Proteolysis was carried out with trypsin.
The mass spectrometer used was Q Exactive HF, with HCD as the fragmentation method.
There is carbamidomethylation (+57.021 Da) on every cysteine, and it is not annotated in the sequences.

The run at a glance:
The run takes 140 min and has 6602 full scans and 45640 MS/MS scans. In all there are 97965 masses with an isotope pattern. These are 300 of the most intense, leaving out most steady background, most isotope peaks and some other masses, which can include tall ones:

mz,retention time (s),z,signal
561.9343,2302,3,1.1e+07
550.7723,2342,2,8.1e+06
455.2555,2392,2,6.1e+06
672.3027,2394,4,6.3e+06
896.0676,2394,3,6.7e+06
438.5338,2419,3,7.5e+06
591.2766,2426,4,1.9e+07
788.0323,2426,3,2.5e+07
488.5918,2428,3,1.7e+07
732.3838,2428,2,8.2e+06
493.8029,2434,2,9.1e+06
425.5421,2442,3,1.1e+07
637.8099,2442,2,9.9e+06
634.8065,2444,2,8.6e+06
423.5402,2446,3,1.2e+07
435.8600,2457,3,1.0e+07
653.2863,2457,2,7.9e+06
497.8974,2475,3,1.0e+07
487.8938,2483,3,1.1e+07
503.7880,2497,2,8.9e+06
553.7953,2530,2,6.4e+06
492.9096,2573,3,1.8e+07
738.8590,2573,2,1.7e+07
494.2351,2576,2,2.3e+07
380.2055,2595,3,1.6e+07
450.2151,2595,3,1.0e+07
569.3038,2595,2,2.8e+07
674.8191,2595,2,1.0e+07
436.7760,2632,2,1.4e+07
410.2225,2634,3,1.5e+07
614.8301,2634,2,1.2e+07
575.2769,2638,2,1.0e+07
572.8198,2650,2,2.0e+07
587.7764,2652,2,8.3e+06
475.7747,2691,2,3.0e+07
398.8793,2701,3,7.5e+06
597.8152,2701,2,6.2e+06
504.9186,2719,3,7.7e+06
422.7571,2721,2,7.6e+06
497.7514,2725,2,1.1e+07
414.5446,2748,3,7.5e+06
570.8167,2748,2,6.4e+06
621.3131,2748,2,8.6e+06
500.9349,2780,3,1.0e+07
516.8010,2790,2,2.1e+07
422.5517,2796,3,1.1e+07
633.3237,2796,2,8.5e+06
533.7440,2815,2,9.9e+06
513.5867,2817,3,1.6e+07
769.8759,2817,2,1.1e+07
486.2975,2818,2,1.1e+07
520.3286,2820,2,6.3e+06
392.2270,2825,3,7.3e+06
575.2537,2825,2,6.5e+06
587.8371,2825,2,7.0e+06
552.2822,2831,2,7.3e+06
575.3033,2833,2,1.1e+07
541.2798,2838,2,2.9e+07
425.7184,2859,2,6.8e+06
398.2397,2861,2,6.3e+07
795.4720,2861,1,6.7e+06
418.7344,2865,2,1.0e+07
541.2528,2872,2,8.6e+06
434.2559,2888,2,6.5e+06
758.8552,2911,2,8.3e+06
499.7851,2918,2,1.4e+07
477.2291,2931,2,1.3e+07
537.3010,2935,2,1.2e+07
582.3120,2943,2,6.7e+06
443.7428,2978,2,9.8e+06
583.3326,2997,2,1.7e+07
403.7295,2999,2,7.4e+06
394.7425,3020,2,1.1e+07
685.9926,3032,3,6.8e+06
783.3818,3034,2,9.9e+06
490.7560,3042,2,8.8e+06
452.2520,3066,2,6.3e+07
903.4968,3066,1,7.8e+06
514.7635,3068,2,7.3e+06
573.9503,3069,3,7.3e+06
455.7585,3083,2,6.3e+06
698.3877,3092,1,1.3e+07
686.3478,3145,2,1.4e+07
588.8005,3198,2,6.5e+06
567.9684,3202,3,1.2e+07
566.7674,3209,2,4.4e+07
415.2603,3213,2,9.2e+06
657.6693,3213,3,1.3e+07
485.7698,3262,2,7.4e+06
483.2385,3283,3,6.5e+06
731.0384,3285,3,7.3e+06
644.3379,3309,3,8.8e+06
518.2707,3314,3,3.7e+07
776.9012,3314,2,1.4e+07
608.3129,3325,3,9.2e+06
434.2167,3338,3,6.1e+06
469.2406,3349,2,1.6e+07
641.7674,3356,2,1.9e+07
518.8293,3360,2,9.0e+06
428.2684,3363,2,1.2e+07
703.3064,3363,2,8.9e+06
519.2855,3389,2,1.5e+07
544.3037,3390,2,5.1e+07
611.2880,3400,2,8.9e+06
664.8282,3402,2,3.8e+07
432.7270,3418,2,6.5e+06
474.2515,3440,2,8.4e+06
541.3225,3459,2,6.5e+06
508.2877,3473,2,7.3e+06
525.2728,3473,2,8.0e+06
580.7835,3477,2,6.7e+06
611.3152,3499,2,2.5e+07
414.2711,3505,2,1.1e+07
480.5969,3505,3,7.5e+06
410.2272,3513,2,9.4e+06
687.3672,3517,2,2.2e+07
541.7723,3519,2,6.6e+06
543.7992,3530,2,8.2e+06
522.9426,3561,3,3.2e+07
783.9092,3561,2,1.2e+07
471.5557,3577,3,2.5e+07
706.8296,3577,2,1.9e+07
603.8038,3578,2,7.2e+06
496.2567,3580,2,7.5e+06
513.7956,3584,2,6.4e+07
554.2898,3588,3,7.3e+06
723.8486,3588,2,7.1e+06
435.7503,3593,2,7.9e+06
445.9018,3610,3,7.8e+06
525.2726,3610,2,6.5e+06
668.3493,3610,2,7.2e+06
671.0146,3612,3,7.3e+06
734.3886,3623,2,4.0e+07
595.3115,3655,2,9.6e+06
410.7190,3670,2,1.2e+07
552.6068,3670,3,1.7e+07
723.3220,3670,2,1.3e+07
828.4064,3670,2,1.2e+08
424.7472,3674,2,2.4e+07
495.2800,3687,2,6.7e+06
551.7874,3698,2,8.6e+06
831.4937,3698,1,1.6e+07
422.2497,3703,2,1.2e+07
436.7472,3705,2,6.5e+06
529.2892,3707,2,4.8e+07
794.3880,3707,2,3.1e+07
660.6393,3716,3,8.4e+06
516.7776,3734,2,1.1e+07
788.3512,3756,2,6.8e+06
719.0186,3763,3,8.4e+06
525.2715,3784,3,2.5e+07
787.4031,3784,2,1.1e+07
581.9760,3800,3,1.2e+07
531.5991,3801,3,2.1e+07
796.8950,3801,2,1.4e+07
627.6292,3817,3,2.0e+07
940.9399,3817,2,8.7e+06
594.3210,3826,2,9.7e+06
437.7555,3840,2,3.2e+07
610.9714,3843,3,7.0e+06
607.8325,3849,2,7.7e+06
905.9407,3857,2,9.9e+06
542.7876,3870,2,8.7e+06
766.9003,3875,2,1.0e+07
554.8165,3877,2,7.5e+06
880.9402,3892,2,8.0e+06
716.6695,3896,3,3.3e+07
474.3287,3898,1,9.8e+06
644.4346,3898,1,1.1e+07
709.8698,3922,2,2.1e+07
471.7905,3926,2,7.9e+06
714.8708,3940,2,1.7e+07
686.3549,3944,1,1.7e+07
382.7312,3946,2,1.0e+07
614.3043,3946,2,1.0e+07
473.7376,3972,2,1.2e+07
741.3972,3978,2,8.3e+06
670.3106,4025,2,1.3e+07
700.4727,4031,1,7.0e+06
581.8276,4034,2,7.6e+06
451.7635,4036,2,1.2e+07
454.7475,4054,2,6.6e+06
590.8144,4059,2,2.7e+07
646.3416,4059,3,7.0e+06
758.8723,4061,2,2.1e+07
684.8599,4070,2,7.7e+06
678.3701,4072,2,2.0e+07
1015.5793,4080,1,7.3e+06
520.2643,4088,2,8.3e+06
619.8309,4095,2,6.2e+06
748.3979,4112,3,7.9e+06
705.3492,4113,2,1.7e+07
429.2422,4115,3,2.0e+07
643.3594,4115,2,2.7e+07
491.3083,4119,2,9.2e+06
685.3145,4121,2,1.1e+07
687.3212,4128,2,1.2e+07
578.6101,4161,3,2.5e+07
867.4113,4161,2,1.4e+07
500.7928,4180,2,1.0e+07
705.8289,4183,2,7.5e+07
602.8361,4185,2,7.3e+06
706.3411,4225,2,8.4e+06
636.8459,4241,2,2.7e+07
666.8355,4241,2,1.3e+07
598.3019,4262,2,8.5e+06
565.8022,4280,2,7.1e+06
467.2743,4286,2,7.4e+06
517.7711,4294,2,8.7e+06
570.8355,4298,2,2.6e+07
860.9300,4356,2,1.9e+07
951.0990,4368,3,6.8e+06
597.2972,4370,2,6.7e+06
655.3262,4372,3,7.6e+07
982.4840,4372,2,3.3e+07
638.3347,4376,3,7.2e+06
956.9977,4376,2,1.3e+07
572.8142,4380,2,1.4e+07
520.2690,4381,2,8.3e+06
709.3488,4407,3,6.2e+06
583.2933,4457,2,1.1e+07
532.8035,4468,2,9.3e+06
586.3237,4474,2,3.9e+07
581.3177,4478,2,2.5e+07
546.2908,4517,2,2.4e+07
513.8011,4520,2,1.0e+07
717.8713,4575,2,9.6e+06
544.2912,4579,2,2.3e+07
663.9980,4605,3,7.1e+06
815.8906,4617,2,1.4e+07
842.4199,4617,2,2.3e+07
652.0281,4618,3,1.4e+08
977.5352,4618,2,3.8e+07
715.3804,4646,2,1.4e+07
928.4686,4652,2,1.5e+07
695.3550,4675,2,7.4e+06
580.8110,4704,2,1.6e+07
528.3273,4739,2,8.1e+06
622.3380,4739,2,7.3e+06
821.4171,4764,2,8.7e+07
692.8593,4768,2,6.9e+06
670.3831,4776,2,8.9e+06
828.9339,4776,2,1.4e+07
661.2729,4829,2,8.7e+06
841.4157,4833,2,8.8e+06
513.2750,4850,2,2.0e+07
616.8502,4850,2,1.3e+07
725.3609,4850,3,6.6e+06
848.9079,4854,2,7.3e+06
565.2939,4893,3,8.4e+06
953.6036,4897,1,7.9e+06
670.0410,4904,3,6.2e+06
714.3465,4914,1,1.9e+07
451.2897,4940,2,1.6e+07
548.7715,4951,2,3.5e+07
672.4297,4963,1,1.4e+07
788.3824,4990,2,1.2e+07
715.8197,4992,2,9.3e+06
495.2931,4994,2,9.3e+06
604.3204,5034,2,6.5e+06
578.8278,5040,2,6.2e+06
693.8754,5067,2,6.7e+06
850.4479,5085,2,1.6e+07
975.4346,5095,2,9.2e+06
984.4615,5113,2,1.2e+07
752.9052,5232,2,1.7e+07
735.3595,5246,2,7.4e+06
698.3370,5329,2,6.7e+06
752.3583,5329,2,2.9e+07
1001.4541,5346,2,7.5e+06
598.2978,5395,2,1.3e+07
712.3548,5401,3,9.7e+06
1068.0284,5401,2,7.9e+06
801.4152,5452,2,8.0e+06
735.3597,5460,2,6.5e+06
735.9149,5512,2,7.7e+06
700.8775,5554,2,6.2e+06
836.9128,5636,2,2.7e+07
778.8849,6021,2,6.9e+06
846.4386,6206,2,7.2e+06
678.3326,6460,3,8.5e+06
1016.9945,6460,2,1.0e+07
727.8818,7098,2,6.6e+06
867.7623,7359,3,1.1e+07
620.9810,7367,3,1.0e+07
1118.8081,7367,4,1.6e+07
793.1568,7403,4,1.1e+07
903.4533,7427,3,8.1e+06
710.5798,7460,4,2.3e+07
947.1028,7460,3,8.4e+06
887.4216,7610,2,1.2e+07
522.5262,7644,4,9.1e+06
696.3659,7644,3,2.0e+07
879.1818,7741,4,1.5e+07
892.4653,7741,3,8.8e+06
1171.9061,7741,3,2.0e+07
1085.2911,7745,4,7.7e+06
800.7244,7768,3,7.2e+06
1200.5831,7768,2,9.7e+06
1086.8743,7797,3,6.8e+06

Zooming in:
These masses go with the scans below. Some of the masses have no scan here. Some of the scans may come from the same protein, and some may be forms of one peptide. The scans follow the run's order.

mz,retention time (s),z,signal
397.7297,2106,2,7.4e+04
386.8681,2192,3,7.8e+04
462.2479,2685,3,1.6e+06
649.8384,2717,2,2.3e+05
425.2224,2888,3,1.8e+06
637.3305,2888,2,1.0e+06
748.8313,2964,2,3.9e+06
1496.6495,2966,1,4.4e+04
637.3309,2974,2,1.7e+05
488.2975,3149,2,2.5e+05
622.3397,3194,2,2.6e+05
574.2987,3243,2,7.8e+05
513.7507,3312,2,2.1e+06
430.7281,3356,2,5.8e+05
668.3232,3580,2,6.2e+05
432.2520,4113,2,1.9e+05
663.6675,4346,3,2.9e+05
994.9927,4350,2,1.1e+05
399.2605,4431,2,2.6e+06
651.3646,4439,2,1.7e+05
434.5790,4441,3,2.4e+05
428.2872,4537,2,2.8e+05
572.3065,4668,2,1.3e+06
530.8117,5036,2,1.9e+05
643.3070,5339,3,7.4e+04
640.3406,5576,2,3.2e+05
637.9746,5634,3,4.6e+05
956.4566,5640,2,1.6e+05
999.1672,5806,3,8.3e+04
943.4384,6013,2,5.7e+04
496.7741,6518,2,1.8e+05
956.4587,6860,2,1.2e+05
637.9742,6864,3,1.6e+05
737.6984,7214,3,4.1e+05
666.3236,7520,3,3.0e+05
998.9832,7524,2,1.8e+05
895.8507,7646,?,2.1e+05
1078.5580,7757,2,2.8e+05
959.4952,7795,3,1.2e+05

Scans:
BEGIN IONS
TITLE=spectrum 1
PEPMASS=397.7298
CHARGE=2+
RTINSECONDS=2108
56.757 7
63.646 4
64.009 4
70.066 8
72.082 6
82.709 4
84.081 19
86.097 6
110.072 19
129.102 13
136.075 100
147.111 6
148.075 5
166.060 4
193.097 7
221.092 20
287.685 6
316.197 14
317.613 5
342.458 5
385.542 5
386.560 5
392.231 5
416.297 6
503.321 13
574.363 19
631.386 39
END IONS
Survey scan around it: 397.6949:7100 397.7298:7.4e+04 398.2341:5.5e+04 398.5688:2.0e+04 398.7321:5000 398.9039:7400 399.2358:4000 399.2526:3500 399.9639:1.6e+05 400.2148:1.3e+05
Best hit: YGASLRK (good, 85%); alternatively something else (speculative, 15%)
Peak labels: 84.081 Imm-K-NH3, 86.097 Imm-L/I, 129.102 y1-H2O, 136.075 Imm-Y, 147.111 y1, 193.097 a2, 221.092 b2, 287.685 y5++, 316.197 y6++, 416.297 y3, 503.321 y4, 574.363 y5, 631.386 y6

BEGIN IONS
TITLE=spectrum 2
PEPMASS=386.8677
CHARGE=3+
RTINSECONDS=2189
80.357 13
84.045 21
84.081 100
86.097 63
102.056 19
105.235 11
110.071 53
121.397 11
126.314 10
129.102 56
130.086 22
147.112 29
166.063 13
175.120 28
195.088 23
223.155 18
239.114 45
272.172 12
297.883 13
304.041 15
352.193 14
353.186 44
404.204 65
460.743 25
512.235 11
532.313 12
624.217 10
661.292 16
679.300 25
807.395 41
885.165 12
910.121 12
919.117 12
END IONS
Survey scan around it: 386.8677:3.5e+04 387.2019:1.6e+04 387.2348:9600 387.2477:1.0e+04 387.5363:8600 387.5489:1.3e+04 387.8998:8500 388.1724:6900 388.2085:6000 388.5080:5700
Best hit: THIPYREDK (fair, 65%); alternatively something else (speculative, 35%)
Peak labels: 84.045 Imm-E-H2O, 84.081 Imm-K-NH3, 86.097 Imm-L/I, 102.056 Imm-E, 110.071 Imm-H, 129.102 y1-H2O, 130.086 y1-NH3, 147.112 y1, 239.114 b2, 352.193 b3, 353.186 y8+++, 404.204 y6++, 460.743 y7++, 661.292 int PYRED, 807.395 y6

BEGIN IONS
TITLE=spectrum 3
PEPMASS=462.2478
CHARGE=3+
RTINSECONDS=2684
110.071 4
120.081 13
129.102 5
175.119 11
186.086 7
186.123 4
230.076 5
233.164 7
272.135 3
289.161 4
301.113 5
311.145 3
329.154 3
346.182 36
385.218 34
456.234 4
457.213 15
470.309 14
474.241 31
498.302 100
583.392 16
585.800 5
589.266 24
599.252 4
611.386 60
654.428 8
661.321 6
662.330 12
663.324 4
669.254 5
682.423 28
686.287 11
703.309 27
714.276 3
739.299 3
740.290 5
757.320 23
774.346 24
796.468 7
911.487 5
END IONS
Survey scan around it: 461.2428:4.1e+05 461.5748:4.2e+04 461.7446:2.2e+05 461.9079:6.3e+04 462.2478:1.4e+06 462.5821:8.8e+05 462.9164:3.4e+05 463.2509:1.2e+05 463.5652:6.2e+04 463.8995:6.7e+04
Best hit: [Acetyl]-KVDIIANDQGNR (good, 90%)
Peak labels: 175.119 y1, 186.086 int AN, 230.076 int ND, 272.135 y2-NH3, 289.161 y2, 301.113 int AND, 329.154 y3-NH3, 346.182 y3, 456.234 prec-H2O+++, 457.213 y4-NH3, 474.241 y4, 589.266 y5, 686.287 y6-NH3, 703.309 y6, 757.320 y7-NH3, 774.346 y7, 911.487 b8

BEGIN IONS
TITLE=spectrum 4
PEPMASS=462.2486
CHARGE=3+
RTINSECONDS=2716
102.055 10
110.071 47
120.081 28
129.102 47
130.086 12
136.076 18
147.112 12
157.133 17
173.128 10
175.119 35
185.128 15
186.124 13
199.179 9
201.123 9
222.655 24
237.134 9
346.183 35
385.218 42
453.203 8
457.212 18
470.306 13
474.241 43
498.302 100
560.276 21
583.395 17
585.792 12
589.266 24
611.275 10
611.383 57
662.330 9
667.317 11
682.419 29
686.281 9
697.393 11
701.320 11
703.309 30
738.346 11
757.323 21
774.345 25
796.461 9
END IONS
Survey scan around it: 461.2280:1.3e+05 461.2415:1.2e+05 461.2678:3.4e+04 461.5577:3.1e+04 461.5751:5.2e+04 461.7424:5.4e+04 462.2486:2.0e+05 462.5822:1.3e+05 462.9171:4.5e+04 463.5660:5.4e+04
Same precursor as scan 3. Shared peaks include that scan's y1, y3, y4, y5, y6 and y7.
Best hit: [Acetyl]-KVDIIANDQGNR (good, 90%)
Peak labels: 157.133 int IA-CO, 175.119 y1, 185.128 int IA, 346.183 y3, 457.212 y4-NH3, 474.241 y4, 498.302 b4, 589.266 y5, 611.383 b5, 682.419 b6, 686.281 y6-NH3, 703.309 y6, 757.323 y7-NH3, 774.345 y7, 796.461 b7

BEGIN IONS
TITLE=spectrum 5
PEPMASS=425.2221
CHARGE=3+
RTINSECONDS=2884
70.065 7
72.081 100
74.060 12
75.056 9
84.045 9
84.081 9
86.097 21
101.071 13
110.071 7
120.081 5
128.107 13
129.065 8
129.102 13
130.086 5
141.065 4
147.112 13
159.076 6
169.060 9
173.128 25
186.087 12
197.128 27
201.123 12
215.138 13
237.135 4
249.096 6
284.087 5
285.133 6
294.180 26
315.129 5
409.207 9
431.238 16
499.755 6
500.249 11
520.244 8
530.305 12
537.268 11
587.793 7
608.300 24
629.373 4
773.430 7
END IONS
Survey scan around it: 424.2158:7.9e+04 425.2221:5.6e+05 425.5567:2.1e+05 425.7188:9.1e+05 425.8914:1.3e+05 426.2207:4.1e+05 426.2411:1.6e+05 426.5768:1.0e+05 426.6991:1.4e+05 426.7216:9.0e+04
Best hit: VTGQDGSVVHFK (firm, 99%)
Peak labels: 72.081 Imm-V, 74.060 y1++, 84.045 Imm-Q-NH3, 84.081 Imm-K-NH3, 101.071 Imm-Q, 110.071 Imm-H, 120.081 Imm-F, 129.102 y1-H2O, 130.086 y1-NH3, 141.065 int TG-H2O, 147.112 y1, 159.076 int TG, 173.128 a2, 186.087 int GQ, 201.123 b2, 237.135 int VH, 285.133 int HF, 294.180 y2, 431.238 y3, 499.755 y9-H2O++, 500.249 y9-NH3++, 530.305 y4, 537.268 y10++, 587.793 y11++, 629.373 y5, 773.430 y7

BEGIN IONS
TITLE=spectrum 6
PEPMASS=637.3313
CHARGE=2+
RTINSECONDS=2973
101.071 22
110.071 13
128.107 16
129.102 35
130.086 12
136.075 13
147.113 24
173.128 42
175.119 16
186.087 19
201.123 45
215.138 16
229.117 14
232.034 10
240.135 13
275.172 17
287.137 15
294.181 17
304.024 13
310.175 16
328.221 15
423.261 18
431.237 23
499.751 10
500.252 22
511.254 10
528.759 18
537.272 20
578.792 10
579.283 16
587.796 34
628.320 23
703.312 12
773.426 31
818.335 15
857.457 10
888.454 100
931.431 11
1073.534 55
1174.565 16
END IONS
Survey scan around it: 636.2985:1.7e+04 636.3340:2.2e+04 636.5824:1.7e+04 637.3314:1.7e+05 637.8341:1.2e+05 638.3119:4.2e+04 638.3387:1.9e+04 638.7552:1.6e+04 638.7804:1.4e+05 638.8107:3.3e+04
The same neutral mass as scan 5, at another charge. Shared peaks include that scan's b2, y1, y2, y3, y7, y10++ and y11++.
Best hit: VTGQDGSVVHFK (firm, 99%)
Peak labels: 101.071 Imm-Q, 110.071 Imm-H, 129.102 y1-H2O, 130.086 y1-NH3, 147.113 y1, 173.128 a2, 186.087 int GQ, 201.123 b2, 240.135 b3-H2O, 287.137 int TGQ, 294.181 y2, 431.237 y3, 499.751 y9-H2O++, 500.252 y9-NH3++, 528.759 y10-NH3++, 537.272 y10++, 578.792 y11-H2O++, 579.283 y11-NH3++, 587.796 y11++, 628.320 prec-H2O++, 773.426 y7, 888.454 y8, 1073.534 y10, 1174.565 y11

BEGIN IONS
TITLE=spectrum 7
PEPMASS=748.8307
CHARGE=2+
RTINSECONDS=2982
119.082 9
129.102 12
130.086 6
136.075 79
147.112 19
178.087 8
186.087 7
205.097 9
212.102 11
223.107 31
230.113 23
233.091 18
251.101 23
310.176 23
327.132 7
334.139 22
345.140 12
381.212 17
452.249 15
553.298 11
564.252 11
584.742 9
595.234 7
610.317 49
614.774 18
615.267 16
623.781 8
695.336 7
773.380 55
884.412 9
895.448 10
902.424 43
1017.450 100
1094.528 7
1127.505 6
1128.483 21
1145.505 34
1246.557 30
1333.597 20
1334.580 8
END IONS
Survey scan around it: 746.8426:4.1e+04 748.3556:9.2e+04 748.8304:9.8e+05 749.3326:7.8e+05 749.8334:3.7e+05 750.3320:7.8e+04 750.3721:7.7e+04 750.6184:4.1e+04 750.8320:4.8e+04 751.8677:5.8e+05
Best hit: YSTQDEYGTAAYK (firm, 99%)
Peak labels: 129.102 y1-H2O, 130.086 y1-NH3, 136.075 Imm-Y, 147.112 y1, 212.102 int TQ-H2O, 223.107 a2, 230.113 int TQ, 233.091 b2-H2O, 251.101 b2, 310.176 y2, 327.132 int TQD-H2O, 334.139 b3-H2O, 345.140 int TQD, 381.212 y3, 452.249 y4, 553.298 y5, 564.252 y10-H2O++, 595.234 b5, 610.317 y6, 614.774 y11-H2O++, 615.267 y11-NH3++, 623.781 y11++, 773.380 y7, 884.412 y8-H2O, 902.424 y8, 1017.450 y9, 1127.505 y10-H2O, 1128.483 y10-NH3, 1145.505 y10, 1246.557 y11, 1333.597 y12

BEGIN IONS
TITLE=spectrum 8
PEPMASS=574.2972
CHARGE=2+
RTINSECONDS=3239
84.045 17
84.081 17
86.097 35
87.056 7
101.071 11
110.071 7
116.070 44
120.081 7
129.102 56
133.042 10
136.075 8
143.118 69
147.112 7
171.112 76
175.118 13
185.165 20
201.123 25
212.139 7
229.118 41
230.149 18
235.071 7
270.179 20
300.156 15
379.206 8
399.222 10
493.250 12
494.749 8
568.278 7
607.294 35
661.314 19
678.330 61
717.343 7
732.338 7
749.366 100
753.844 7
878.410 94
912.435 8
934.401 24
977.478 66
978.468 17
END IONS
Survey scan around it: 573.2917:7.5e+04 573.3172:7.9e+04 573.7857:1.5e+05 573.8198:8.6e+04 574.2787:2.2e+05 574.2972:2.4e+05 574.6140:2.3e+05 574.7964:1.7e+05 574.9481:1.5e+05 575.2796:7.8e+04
Best hit: AVVEAANNFGR (firm, 99%)
Peak labels: 84.045 Imm-E-H2O, 87.056 Imm-N, 120.081 Imm-F, 143.118 a2, 171.112 b2, 175.118 y1, 201.123 int VE-CO, 229.118 int VE, 270.179 b3, 300.156 int VEA, 379.206 y3, 399.222 b4, 493.250 y4, 607.294 y5, 678.330 y6, 732.338 y7-NH3, 749.366 y7, 878.410 y8, 977.478 y9

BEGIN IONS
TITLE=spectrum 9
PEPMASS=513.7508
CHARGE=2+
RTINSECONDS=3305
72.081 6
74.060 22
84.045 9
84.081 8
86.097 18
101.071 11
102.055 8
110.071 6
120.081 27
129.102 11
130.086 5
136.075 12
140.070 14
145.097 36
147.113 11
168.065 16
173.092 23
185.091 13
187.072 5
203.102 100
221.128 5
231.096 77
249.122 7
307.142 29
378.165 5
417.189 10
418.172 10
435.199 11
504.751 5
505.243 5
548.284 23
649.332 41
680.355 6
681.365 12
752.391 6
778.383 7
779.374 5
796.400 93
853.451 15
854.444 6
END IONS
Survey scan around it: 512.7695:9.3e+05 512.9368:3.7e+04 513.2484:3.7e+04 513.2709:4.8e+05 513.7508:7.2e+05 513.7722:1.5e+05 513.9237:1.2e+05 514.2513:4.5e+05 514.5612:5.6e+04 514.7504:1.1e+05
Best hit: TEFINM[Oxidation]QK (tentative, 45%); alternatively something else (tentative, 55%)
Peak labels: 74.060 a1, 84.045 Imm-E-H2O, 84.081 Imm-K-NH3, 86.097 Imm-L/I, 101.071 Imm-Q, 102.055 Imm-E, 120.081 Imm-F, 129.102 y1-H2O, 130.086 y1-NH3, 147.113 y1, 203.102 a2, 231.096 b2, 378.165 b3, 649.332 y5, 779.374 y6-NH3, 796.400 y6

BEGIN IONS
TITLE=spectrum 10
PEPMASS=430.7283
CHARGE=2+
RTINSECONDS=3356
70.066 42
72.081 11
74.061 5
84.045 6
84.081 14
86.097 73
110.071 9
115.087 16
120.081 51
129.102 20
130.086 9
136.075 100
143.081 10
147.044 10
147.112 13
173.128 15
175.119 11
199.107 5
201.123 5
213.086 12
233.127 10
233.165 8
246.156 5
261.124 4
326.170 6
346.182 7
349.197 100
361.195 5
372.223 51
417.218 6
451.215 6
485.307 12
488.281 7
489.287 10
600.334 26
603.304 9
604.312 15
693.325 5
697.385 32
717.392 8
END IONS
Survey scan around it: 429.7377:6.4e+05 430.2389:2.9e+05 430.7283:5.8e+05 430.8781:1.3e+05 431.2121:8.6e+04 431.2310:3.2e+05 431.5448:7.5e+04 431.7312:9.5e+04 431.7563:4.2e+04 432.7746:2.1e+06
Best hit: YPDIPGAK (good, 90%)
Peak labels: 70.066 Imm-P, 84.081 Imm-K-NH3, 86.097 Imm-L/I, 129.102 y1-H2O, 130.086 y1-NH3, 136.075 Imm-Y, 147.112 y1, 201.123 y2-NH3, 213.086 int PD, 233.127 a2, 261.124 b2, 326.170 int PDI, 349.197 y7++, 372.223 y4, 485.307 y5, 600.334 y6, 697.385 y7

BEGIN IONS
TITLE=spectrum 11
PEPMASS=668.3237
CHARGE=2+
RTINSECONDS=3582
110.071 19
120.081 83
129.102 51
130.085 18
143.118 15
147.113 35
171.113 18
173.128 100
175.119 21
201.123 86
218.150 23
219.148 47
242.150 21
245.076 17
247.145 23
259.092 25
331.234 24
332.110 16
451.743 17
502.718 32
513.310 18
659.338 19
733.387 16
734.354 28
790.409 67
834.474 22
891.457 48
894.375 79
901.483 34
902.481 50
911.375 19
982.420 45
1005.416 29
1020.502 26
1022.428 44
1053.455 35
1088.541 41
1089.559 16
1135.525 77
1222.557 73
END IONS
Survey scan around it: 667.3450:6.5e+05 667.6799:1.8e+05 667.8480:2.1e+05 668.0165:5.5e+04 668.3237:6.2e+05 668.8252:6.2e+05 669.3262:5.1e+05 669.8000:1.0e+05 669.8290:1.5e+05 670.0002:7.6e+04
Best hit: LSDETGCEILAK (good, 90%)
Peak labels: 129.102 y1-H2O, 130.085 y1-NH3, 147.113 y1, 173.128 a2, 201.123 b2, 218.150 y2, 245.076 int DE, 331.234 y3, 332.110 int SDE, 733.387 y6, 790.409 y7, 891.457 y8, 1005.416 b9, 1020.502 y9, 1135.525 y10, 1222.557 y11

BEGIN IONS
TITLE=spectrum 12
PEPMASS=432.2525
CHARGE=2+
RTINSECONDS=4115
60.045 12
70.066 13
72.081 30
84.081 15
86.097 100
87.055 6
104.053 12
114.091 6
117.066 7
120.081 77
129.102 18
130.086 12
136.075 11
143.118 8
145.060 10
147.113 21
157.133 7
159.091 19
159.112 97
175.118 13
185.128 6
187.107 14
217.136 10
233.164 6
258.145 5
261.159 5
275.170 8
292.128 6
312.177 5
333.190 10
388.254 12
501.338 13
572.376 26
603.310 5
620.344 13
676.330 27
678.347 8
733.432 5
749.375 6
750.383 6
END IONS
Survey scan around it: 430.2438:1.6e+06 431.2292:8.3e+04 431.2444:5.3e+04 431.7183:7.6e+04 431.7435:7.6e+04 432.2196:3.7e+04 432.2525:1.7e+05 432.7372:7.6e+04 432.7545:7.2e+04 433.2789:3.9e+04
Best hit: SGFAILQK (firm, 99%)
Peak labels: 60.045 a1, 84.081 Imm-K-NH3, 86.097 Imm-L/I, 117.066 a2, 120.081 Imm-F, 129.102 y1-H2O, 130.086 y1-NH3, 145.060 b2, 147.113 y1, 157.133 int AI-CO, 185.128 int AI, 258.145 y2-NH3, 275.170 y2, 292.128 b3, 388.254 y3, 501.338 y4, 572.376 y5

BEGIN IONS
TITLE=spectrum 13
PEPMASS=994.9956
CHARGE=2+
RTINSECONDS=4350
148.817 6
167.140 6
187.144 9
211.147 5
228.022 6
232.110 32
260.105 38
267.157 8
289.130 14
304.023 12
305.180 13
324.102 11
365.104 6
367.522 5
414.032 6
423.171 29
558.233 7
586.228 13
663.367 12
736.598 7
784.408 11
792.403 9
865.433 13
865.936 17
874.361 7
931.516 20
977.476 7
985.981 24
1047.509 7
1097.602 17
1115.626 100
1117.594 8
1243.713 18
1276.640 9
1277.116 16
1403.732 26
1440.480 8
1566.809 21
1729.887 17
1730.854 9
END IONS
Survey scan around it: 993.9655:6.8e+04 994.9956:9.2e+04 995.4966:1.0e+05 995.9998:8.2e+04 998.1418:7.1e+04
Best hit: CVYYCKPLLESGTLGTK (firm, 99%)
Peak labels: 232.110 a2, 260.105 b2, 289.130 int CK, 305.180 y3, 324.102 int YC, 423.171 b3, 558.233 a4, 586.228 b4, 663.367 y7, 792.403 y8, 865.433 y15++, 865.936 y15++ M+1, 874.361 b6, 985.981 prec-H2O++, 1097.602 y11-H2O, 1115.626 y11, 1243.713 y12, 1403.732 y13, 1566.809 y14, 1729.887 y15

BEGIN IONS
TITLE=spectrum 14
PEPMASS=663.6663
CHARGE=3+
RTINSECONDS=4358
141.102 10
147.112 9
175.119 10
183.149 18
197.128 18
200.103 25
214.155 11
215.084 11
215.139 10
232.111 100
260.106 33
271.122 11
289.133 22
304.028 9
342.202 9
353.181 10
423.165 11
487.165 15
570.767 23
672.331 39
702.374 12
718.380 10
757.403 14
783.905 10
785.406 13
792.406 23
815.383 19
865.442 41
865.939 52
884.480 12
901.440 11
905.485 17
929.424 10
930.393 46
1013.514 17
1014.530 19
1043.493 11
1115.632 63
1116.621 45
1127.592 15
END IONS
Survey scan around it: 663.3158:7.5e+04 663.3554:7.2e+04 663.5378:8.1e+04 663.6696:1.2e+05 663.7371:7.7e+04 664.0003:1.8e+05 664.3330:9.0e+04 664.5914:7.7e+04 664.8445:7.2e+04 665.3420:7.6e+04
Same neutral mass as scan 13, at another charge and at about the same time. Shared peaks include that scan's b2, b3, y8, y11 and y15++.
Best hit: CVYYCKPLLESGTLGTK (good, 90%)
Peak labels: 147.112 y1, 232.111 a2, 260.106 b2, 423.165 b3, 487.165 int YYC, 702.374 y13++, 783.905 y14++, 792.406 y8, 865.442 y15++, 865.939 y15++ M+1, 905.485 y9, 1115.632 y11

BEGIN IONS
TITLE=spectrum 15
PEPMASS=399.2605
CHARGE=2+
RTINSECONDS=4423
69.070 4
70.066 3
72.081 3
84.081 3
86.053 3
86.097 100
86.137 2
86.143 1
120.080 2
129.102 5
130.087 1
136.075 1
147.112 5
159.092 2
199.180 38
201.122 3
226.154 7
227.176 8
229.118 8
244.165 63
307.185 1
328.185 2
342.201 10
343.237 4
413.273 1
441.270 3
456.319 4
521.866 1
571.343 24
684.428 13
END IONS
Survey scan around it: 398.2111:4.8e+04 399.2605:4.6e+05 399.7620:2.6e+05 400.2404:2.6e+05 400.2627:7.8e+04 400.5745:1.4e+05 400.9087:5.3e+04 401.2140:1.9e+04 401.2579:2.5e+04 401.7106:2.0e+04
Best hit: LLDLVPK (speculative, 30%); alternatively ILDIVPK (speculative, 30%); alternatively ILDLVPK (speculative, 30%)
Peak labels, taking the likeliest candidate: 70.066 Imm-P, 72.081 Imm-V, 84.081 Imm-K-NH3, 86.097 Imm-L/I, 129.102 y1-H2O, 130.087 y1-NH3, 147.112 y1, 199.180 a2, 201.122 int LD-CO, 226.154 y2-H2O, 227.176 b2, 229.118 int LD, 244.165 y2, 328.185 int DLV, 342.201 b3, 343.237 y3, 441.270 int LDLV, 456.319 y4, 571.343 y5, 684.428 y6

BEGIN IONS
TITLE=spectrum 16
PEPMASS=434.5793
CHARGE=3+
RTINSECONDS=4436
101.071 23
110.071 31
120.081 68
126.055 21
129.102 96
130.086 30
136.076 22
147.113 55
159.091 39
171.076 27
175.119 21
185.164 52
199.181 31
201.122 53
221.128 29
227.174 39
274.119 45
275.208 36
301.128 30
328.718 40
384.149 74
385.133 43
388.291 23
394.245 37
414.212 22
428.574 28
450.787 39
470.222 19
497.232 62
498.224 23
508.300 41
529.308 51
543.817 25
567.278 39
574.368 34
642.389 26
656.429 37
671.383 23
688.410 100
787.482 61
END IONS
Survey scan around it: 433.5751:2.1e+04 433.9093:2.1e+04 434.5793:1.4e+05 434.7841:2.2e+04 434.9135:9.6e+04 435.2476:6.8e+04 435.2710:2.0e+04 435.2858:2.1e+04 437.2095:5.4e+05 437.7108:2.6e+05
Best hit: QSADIVNWLKK (firm, 99%)
Peak labels: 101.071 a1, 129.102 y1-H2O, 130.086 y1-NH3, 147.113 y1, 159.091 Imm-W, 275.208 y2, 301.128 int NW, 384.149 b4-H2O, 385.133 b4-NH3, 388.291 y3, 394.245 y6++, 414.212 int NWL, 428.574 prec-H2O+++, 450.787 y7++, 497.232 b5-H2O, 498.224 b5-NH3, 508.300 y8++, 543.817 y9++, 574.368 y4, 671.383 y5-NH3, 688.410 y5, 787.482 y6

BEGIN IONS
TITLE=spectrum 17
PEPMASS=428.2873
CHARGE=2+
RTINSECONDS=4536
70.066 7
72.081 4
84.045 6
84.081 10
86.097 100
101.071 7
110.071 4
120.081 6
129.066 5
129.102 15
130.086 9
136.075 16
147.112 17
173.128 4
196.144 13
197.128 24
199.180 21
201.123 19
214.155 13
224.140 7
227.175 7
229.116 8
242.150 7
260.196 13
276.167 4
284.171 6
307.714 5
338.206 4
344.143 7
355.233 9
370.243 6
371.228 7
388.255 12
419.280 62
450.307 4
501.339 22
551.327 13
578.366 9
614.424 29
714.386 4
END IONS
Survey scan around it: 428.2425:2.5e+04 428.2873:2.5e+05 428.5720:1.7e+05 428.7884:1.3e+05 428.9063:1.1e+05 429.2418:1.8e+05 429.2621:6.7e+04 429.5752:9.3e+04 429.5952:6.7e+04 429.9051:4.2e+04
Best hit: QLLIQIK (speculative, 25%); alternatively QLIIQLK (speculative, 25%); alternatively QILLQLK (speculative, 25%); alternatively something else (speculative, 25%)
Peak labels, taking the likeliest candidate: 84.045 Imm-Q-NH3, 84.081 Imm-K-NH3, 86.097 Imm-L/I, 101.071 a1, 129.102 y1-H2O, 130.086 y1-NH3, 147.112 y1, 199.180 int LL-CO, 214.155 a2, 224.140 b2-H2O, 227.175 int LL, 242.150 b2, 260.196 y2, 307.714 y5++, 338.206 b3-NH3, 355.233 b3, 370.243 y3-H2O, 371.228 y3-NH3, 388.255 y3, 419.280 prec-H2O++, 450.307 b4-H2O, 501.339 y4, 578.366 b5-H2O, 614.424 y5

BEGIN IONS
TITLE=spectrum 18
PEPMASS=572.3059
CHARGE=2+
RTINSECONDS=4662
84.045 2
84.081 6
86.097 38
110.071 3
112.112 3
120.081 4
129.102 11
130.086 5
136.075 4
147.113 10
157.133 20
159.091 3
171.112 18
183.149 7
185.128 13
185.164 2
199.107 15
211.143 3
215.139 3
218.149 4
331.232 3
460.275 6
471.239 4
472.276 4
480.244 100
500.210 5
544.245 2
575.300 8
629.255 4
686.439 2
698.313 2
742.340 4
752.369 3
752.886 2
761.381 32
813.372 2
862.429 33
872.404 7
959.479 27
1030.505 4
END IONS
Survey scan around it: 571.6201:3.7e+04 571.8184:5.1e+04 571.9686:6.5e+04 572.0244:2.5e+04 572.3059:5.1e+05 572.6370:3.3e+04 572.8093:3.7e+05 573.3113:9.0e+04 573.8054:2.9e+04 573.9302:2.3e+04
Best hit: LAPTWDELAK (firm, 99%)
Peak labels: 84.045 Imm-E-H2O, 84.081 Imm-K-NH3, 86.097 Imm-L/I, 129.102 y1-H2O, 130.086 y1-NH3, 147.113 y1, 157.133 a2, 159.091 Imm-W, 171.112 int PT-CO, 185.128 b2, 199.107 int PT, 218.149 y2, 331.232 y3, 460.275 y4, 471.239 y8-H2O++, 480.244 y8++, 500.210 int PTWD, 575.300 y5, 629.255 int PTWDE, 742.340 int PTWDEL, 761.381 y6, 813.372 b7, 862.429 y7, 959.479 y8, 1030.505 y9

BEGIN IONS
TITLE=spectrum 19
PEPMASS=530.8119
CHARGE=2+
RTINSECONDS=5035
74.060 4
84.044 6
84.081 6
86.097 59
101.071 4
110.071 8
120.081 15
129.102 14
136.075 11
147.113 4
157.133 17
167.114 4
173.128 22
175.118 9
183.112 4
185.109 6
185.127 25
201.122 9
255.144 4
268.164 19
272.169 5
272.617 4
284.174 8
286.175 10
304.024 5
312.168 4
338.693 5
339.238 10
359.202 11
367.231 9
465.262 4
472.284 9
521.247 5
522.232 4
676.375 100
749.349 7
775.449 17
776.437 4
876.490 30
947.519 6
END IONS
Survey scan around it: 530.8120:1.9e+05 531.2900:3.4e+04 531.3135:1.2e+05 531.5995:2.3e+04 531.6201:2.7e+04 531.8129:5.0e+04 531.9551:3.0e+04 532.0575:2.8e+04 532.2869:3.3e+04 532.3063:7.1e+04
Best hit: LATVFGLSPR (tentative, 50%); alternatively LATVFGISPR (tentative, 50%)
Peak labels, taking the likeliest candidate: 74.060 Imm-T, 86.097 Imm-L/I, 120.081 Imm-F, 157.133 a2, 173.128 int TV-CO, 175.118 y1, 183.112 int TV-H2O, 185.127 b2, 201.122 int TV, 255.144 y2-NH3, 268.164 b3-H2O, 272.169 y2, 286.175 b3, 338.693 y6++, 359.202 y3, 367.231 b4-H2O, 465.262 y9-H2O++, 472.284 y4, 676.375 y6, 775.449 y7, 876.490 y8, 947.519 y9

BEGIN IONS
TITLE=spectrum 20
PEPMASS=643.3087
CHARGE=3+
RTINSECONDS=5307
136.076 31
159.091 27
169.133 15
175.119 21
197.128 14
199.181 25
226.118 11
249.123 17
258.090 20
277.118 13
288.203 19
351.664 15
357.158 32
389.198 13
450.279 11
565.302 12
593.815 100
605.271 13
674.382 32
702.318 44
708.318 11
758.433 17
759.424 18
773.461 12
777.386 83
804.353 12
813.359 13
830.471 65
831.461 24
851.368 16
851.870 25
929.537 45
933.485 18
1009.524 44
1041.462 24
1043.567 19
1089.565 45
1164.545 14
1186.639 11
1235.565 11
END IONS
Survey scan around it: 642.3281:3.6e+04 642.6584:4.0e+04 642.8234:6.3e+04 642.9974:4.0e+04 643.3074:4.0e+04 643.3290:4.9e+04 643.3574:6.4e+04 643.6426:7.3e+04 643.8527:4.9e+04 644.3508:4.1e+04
Best hit: LLDGM[Oxidation]FAACGVPDDKFR (firm, 99%)
Peak labels: 175.119 y1, 199.181 a2, 389.198 y6++, 450.279 y3, 565.302 y4, 777.386 y6, 851.368 y15++, 851.870 y15++ M+1, 933.485 y8, 1164.545 y10, 1235.565 y11

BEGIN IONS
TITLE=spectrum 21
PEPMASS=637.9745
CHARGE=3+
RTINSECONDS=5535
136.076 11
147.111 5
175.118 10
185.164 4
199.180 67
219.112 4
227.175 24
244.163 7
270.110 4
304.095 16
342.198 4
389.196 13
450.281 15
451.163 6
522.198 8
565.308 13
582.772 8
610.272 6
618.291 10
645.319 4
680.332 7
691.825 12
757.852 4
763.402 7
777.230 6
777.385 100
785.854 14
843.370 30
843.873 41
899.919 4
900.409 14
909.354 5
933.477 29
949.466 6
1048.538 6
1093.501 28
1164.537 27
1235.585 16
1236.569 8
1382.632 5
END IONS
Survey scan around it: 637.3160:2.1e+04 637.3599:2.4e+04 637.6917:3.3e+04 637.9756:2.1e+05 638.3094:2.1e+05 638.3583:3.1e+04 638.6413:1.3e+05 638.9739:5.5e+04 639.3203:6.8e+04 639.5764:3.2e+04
Relative to scan 20, this peptide measures about 16.00 Da lighter. Recurring here: that scan's y1, y3, y4, y6, y6++, y8, y10 and y11. Shifted by that mass, divided by the ion's charge: that scan's y15++ to 843.370.
Best hit: LLDGMFAACGVPDDKFR (firm, 99%)
Peak labels: 175.118 y1, 199.180 a2, 219.112 int FA, 227.175 b2, 304.095 int DGM, 342.198 b3, 389.196 y6++, 450.281 y3, 451.163 int DGMF, 565.308 y4, 582.772 y10++, 618.291 y11++, 680.332 y5, 691.825 y12++, 777.385 y6, 785.854 y14++, 843.370 y15++, 843.873 y15++ M+1, 899.919 y16++, 933.477 y8, 1093.501 y9, 1164.537 y10, 1235.585 y11, 1382.632 y12

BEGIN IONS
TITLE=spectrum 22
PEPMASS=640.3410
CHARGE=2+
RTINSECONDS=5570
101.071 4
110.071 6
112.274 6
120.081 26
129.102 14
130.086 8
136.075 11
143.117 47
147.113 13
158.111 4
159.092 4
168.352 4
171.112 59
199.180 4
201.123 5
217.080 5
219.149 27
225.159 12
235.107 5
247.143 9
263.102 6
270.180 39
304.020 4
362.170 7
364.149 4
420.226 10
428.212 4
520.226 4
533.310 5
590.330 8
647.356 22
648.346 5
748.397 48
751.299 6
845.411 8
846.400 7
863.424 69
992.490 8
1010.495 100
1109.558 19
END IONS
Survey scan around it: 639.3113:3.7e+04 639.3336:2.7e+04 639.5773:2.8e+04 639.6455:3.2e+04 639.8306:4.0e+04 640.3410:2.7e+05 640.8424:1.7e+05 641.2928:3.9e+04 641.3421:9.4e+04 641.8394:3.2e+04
Best hit: GIVFDTGGLCIK (firm, 99%)
Peak labels: 120.081 Imm-F, 129.102 y1-H2O, 130.086 y1-NH3, 143.117 a2, 147.113 y1, 171.112 b2, 217.080 int DT, 219.149 int VF-CO, 235.107 int FD-CO, 247.143 int VF, 263.102 int FD, 270.180 b3, 362.170 int VFD, 364.149 int FDT, 420.226 y3, 533.310 y4, 590.330 y5, 647.356 y6, 748.397 y7, 845.411 y8-H2O, 846.400 y8-NH3, 863.424 y8, 992.490 y9-H2O, 1010.495 y9, 1109.558 y10

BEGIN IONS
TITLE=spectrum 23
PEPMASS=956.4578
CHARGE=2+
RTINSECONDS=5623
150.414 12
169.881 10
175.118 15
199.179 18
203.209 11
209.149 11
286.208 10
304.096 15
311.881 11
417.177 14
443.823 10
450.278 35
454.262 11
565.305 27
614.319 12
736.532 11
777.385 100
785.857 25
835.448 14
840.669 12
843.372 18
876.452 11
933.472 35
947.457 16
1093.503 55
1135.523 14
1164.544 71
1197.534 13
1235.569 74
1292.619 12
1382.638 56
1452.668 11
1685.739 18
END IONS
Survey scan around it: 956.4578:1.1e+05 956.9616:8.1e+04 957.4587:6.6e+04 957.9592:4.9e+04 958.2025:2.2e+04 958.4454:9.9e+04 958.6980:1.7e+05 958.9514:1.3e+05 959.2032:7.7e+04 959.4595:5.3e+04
Same neutral mass as scan 21, in a different charge state. Recurring here: that scan's y6, y8, y9, y10, y11, y12, y14++ and y15++.
Best hit: LLDGMFAACGVPDDKFR (firm, 99%)
Peak labels: 175.118 y1, 199.179 a2, 304.096 int DGM, 417.177 int LDGM, 450.278 y3, 565.305 y4, 777.385 y6, 785.857 y14++, 843.372 y15++, 876.452 y7, 933.472 y8, 947.457 prec-H2O++, 1093.503 y9, 1135.523 b11, 1164.544 y10, 1235.569 y11, 1382.638 y12, 1685.739 y15

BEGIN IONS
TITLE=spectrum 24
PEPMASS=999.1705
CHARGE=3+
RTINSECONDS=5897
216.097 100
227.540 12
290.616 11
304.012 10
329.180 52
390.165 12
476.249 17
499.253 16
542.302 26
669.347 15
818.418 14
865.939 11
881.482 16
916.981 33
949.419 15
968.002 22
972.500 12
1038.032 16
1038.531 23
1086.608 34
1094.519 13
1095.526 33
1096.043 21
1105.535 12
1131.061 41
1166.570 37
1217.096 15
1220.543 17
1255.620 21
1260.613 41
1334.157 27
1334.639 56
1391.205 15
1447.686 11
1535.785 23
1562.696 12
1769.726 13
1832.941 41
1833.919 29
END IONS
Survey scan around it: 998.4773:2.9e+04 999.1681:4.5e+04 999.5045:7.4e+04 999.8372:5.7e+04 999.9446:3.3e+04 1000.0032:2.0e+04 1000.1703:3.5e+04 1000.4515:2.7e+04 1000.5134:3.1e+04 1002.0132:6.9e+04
Best hit: SQIFSTAADNQPTVTIQVFEGERPMTK (firm, 99%)
Peak labels: 216.097 b2, 329.180 b3, 476.249 b4, 818.418 y7, 916.981 y16++, 972.500 y17-NH3++, 1038.032 y18++, 1038.531 y18++ M+1, 1094.519 y9, 1095.526 y19++, 1131.061 y20++, 1166.570 y21++, 1217.096 y22++, 1260.613 b23++, 1334.157 y24++, 1535.785 y13, 1832.941 y16

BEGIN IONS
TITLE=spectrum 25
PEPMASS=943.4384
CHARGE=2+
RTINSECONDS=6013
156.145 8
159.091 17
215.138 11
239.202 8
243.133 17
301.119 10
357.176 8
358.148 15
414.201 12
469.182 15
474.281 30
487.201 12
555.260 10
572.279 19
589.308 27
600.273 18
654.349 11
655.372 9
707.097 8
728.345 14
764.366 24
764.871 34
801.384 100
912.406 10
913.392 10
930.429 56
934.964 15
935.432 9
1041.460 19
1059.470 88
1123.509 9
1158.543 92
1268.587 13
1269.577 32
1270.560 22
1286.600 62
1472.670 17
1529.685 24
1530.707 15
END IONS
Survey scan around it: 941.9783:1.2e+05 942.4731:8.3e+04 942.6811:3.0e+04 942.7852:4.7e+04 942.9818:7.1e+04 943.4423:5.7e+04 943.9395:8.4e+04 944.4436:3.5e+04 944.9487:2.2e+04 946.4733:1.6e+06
Best hit: IENGWQVEEPDDWLR (firm, 99%)
Peak labels: 159.091 Imm-W, 215.138 a2, 243.133 b2, 357.176 b3, 358.148 int NGW, 414.201 b4, 474.281 y3, 572.279 y4-NH3, 589.308 y4, 600.273 b5, 728.345 b6, 801.384 y6, 912.406 y7-H2O, 913.392 y7-NH3, 930.429 y7, 1041.460 y8-H2O, 1059.470 y8, 1158.543 y9, 1268.587 y10-H2O, 1269.577 y10-NH3, 1286.600 y10, 1472.670 y11, 1529.685 y12

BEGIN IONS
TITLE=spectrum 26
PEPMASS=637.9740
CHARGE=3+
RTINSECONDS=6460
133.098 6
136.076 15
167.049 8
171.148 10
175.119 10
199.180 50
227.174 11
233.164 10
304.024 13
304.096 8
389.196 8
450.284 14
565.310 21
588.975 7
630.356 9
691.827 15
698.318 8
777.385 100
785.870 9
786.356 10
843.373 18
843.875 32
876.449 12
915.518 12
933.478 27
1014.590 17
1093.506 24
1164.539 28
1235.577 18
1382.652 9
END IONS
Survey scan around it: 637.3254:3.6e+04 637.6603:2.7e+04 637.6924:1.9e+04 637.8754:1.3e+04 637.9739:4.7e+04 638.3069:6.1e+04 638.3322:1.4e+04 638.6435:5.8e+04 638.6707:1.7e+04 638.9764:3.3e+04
Same neutral mass as scan 23, at another charge, but 14 min later. Recurring here: that scan's y7, y8, y9, y10, y11, y12, y14++ and y15++.
Best hit: LLDGMFAACGVPDDKFR (firm, 99%)
Peak labels: 175.119 y1, 199.180 a2, 227.174 b2, 304.096 int DGM, 389.196 y6++, 450.284 y3, 565.310 y4, 691.827 y12++, 777.385 y6, 785.870 y14++, 843.373 y15++, 843.875 y15++ M+1, 876.449 y7, 933.478 y8, 1093.506 y9, 1164.539 y10, 1235.577 y11, 1382.652 y12

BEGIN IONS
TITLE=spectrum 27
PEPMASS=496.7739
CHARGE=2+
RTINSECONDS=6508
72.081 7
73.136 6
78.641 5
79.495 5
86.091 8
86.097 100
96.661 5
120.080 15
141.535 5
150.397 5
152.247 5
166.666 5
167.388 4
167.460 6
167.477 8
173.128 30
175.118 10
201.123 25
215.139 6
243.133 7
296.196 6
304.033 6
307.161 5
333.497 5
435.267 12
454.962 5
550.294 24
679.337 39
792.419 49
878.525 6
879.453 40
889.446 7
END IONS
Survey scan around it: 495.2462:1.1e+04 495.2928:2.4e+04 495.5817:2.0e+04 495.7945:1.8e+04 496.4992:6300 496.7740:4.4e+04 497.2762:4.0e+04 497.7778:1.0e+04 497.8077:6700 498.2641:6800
Best hit: LSLEDLFR (good, 95%)
Peak labels: 86.097 Imm-L/I, 120.080 Imm-F, 173.128 a2, 175.118 y1, 201.123 b2, 215.139 int LE-CO, 243.133 int LE, 296.196 b3-H2O, 435.267 y3, 550.294 y4, 679.337 y5, 792.419 y6, 879.453 y7

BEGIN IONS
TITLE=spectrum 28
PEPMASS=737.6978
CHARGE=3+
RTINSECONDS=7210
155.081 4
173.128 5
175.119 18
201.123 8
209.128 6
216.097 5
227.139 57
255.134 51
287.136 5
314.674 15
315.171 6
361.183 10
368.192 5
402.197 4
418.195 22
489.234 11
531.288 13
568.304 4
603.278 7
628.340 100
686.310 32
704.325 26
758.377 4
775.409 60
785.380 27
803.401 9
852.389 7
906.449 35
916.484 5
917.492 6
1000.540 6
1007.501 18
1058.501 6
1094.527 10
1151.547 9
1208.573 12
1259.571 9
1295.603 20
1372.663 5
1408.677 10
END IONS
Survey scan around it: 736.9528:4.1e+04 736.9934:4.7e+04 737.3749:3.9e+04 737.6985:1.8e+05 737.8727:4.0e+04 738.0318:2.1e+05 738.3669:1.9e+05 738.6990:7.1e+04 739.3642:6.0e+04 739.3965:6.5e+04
Best hit: [Delta:H(2)C(2)]-DLYANTVLSGGSTMFPGIADR (good, 85%); alternatively something else (speculative, 15%)
Peak labels: 155.081 int PG, 173.128 int TV-CO, 175.119 y1, 201.123 int TV, 216.097 int NT, 227.139 a2, 255.134 b2, 287.136 int ANT, 314.674 y6++, 361.183 y3, 418.195 b3, 489.234 b4, 531.288 y5, 603.278 b5, 628.340 y6, 686.310 b6-H2O, 704.325 b6, 758.377 y7-NH3, 775.409 y7, 785.380 b7-H2O, 906.449 y8, 916.484 b8, 917.492 b8 M+1, 1007.501 y9, 1094.527 y10, 1151.547 y11, 1208.573 y12, 1295.603 y13, 1408.677 y14

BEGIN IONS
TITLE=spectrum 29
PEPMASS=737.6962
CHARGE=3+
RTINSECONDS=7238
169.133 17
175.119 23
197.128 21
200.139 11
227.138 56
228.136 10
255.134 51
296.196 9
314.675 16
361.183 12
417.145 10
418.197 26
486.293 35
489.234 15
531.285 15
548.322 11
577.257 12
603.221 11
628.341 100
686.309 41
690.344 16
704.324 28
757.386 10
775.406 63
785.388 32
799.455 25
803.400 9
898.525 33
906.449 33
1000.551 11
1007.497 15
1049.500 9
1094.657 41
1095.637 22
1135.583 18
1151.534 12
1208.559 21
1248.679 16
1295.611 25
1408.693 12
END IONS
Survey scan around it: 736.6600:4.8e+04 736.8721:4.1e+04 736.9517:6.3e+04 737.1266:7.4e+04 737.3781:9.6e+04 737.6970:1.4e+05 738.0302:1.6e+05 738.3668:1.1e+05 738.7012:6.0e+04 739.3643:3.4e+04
The same precursor as scan 28 and at about the same time. Recurring here: scan 28's y6++, y7, y8, y9, y11, y12, y13 and y14.
Best hit: [Delta:H(2)C(2)]-DLYANTVLSGGSTMFPGIADR (good, 85%); alternatively something else (speculative, 15%)
Peak labels: 175.119 y1, 227.138 a2, 255.134 b2, 314.675 y6++, 361.183 y3, 418.197 b3, 489.234 b4, 531.285 y5, 628.341 y6, 686.309 b6-H2O, 704.324 b6, 757.386 y7-H2O, 775.406 y7, 785.388 b7-H2O, 803.400 b7, 906.449 y8, 1007.497 y9, 1151.534 y11, 1208.559 y12, 1295.611 y13, 1408.693 y14

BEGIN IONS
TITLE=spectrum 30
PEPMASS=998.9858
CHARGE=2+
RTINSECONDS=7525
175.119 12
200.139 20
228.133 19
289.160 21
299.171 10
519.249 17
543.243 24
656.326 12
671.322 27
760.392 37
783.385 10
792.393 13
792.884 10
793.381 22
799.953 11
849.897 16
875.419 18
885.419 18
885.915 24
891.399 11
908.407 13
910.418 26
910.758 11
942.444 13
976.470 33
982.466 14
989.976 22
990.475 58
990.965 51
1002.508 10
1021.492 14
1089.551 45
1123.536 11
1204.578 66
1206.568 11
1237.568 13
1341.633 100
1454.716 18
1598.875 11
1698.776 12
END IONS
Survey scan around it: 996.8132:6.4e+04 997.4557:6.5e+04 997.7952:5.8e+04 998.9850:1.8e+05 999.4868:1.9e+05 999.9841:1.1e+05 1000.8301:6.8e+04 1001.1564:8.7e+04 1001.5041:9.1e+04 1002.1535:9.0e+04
Best hit: NLADEIHELTDQLSEGGR (good, 90%)
Peak labels: 175.119 y1, 200.139 a2, 228.133 b2, 289.160 y3, 299.171 b3, 543.243 b5, 656.326 b6, 671.322 y12++, 783.385 y14-H2O++, 792.393 y14++, 793.381 b7, 849.897 y15++, 885.419 y16++, 885.915 y16++ M+1, 989.976 prec-H2O++, 990.475 prec-NH3++, 1204.578 y11, 1341.633 y12, 1454.716 y13, 1698.776 y15

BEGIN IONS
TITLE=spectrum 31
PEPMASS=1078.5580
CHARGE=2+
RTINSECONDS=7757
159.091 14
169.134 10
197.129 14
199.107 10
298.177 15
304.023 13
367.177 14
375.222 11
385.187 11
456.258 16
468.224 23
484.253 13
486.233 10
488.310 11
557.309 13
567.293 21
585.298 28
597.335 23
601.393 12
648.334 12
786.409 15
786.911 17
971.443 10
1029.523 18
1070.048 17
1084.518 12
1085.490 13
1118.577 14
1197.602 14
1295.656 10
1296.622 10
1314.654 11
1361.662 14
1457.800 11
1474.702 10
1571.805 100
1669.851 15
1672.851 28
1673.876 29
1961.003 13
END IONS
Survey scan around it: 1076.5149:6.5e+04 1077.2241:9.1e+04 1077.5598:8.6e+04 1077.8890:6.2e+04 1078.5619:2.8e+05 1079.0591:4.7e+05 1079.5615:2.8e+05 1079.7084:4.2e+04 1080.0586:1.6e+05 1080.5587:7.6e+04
Best hit: VPTWTPLNEWAMELLVEK (firm, 99%)
Peak labels: 159.091 Imm-W, 169.134 a2, 197.129 b2, 199.107 int PT, 298.177 b3, 367.177 int PTW-H2O, 375.222 y3, 385.187 int PTW, 456.258 a4, 484.253 b4, 486.233 int PTWT, 488.310 y4, 557.309 a5, 567.293 b5-H2O, 585.298 b5, 601.393 y5, 786.409 y13++, 786.911 y13++ M+1, 1070.048 prec-NH3++, 1118.577 y9, 1295.656 b11, 1361.662 y11, 1571.805 y13, 1672.851 y14

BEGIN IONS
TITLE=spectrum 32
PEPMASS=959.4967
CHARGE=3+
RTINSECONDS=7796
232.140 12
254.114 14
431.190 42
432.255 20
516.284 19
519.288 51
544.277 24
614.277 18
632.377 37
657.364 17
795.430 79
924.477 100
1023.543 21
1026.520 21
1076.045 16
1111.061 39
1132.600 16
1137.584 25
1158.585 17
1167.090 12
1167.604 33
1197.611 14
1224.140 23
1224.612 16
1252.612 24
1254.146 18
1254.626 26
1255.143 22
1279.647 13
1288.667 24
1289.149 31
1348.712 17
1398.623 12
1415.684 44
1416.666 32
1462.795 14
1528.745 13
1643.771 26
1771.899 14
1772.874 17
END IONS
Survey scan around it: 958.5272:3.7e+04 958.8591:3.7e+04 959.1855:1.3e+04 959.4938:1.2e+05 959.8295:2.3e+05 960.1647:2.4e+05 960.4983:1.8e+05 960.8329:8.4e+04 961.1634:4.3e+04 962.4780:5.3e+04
Best hit: MGIEILSFTIKDIFDN[Deamidated]VEYLTSLGR isolated at M+1 (tentative, 55%); alternatively MGIEILSFTIKDIFDNVEYLTSLGR isolated at M+2 (speculative, 10%); alternatively something else (speculative, 35%)
Peak labels, taking the likeliest candidate: 232.140 y2, 431.190 b4, 432.255 y4, 516.284 a5, 519.288 y9++, 544.277 b5, 657.364 b6, 1348.712 b12

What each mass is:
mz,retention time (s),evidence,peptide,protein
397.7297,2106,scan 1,YGASLRK,-
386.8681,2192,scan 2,THIPYREDK (uncertain),-
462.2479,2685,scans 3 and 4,[Acetyl]-KVDIIANDQGNR,-
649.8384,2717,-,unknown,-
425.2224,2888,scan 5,VTGQDGSVVHFK,-
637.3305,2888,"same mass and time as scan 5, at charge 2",VTGQDGSVVHFK,-
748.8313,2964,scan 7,YSTQDEYGTAAYK,-
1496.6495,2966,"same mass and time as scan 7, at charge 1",YSTQDEYGTAAYK,-
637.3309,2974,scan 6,VTGQDGSVVHFK,-
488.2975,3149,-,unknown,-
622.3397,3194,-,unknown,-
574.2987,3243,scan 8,AVVEAANNFGR,-
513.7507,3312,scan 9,TEFINM[Oxidation]QK (only a guess),-
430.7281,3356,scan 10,YPDIPGAK,-
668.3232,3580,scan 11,LSDETGCEILAK,-
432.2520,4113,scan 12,SGFAILQK,-
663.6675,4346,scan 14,CVYYCKPLLESGTLGTK,-
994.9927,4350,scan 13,CVYYCKPLLESGTLGTK,-
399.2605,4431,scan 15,LLDLVPK (I or L uncertain),-
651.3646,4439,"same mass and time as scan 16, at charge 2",QSADIVNWLKK,-
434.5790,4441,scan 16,QSADIVNWLKK,-
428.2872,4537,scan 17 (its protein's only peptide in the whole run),QLLIQIK (only a guess),"rfaH, if the peptide is right (rests on one peptide)"
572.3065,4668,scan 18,LAPTWDELAK,-
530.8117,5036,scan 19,LATVFGLSPR (I or L uncertain),-
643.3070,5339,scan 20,LLDGM[Oxidation]FAACGVPDDKFR,-
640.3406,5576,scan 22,GIVFDTGGLCIK,-
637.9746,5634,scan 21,LLDGMFAACGVPDDKFR,-
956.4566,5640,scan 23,LLDGMFAACGVPDDKFR,-
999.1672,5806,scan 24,SQIFSTAADNQPTVTIQVFEGERPMTK,-
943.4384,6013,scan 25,IENGWQVEEPDDWLR,-
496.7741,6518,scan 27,LSLEDLFR,-
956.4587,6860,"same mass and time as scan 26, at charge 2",LLDGMFAACGVPDDKFR,-
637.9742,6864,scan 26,LLDGMFAACGVPDDKFR,-
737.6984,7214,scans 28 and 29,[Delta:H(2)C(2)]-DLYANTVLSGGSTMFPGIADR,-
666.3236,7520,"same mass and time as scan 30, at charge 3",NLADEIHELTDQLSEGGR,-
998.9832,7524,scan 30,NLADEIHELTDQLSEGGR,-
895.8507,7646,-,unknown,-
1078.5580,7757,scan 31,VPTWTPLNEWAMELLVEK,-
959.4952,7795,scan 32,MGIEILSFTIKDIFDN[Deamidated]VEYLTSLGR isolated at M+1 (uncertain),-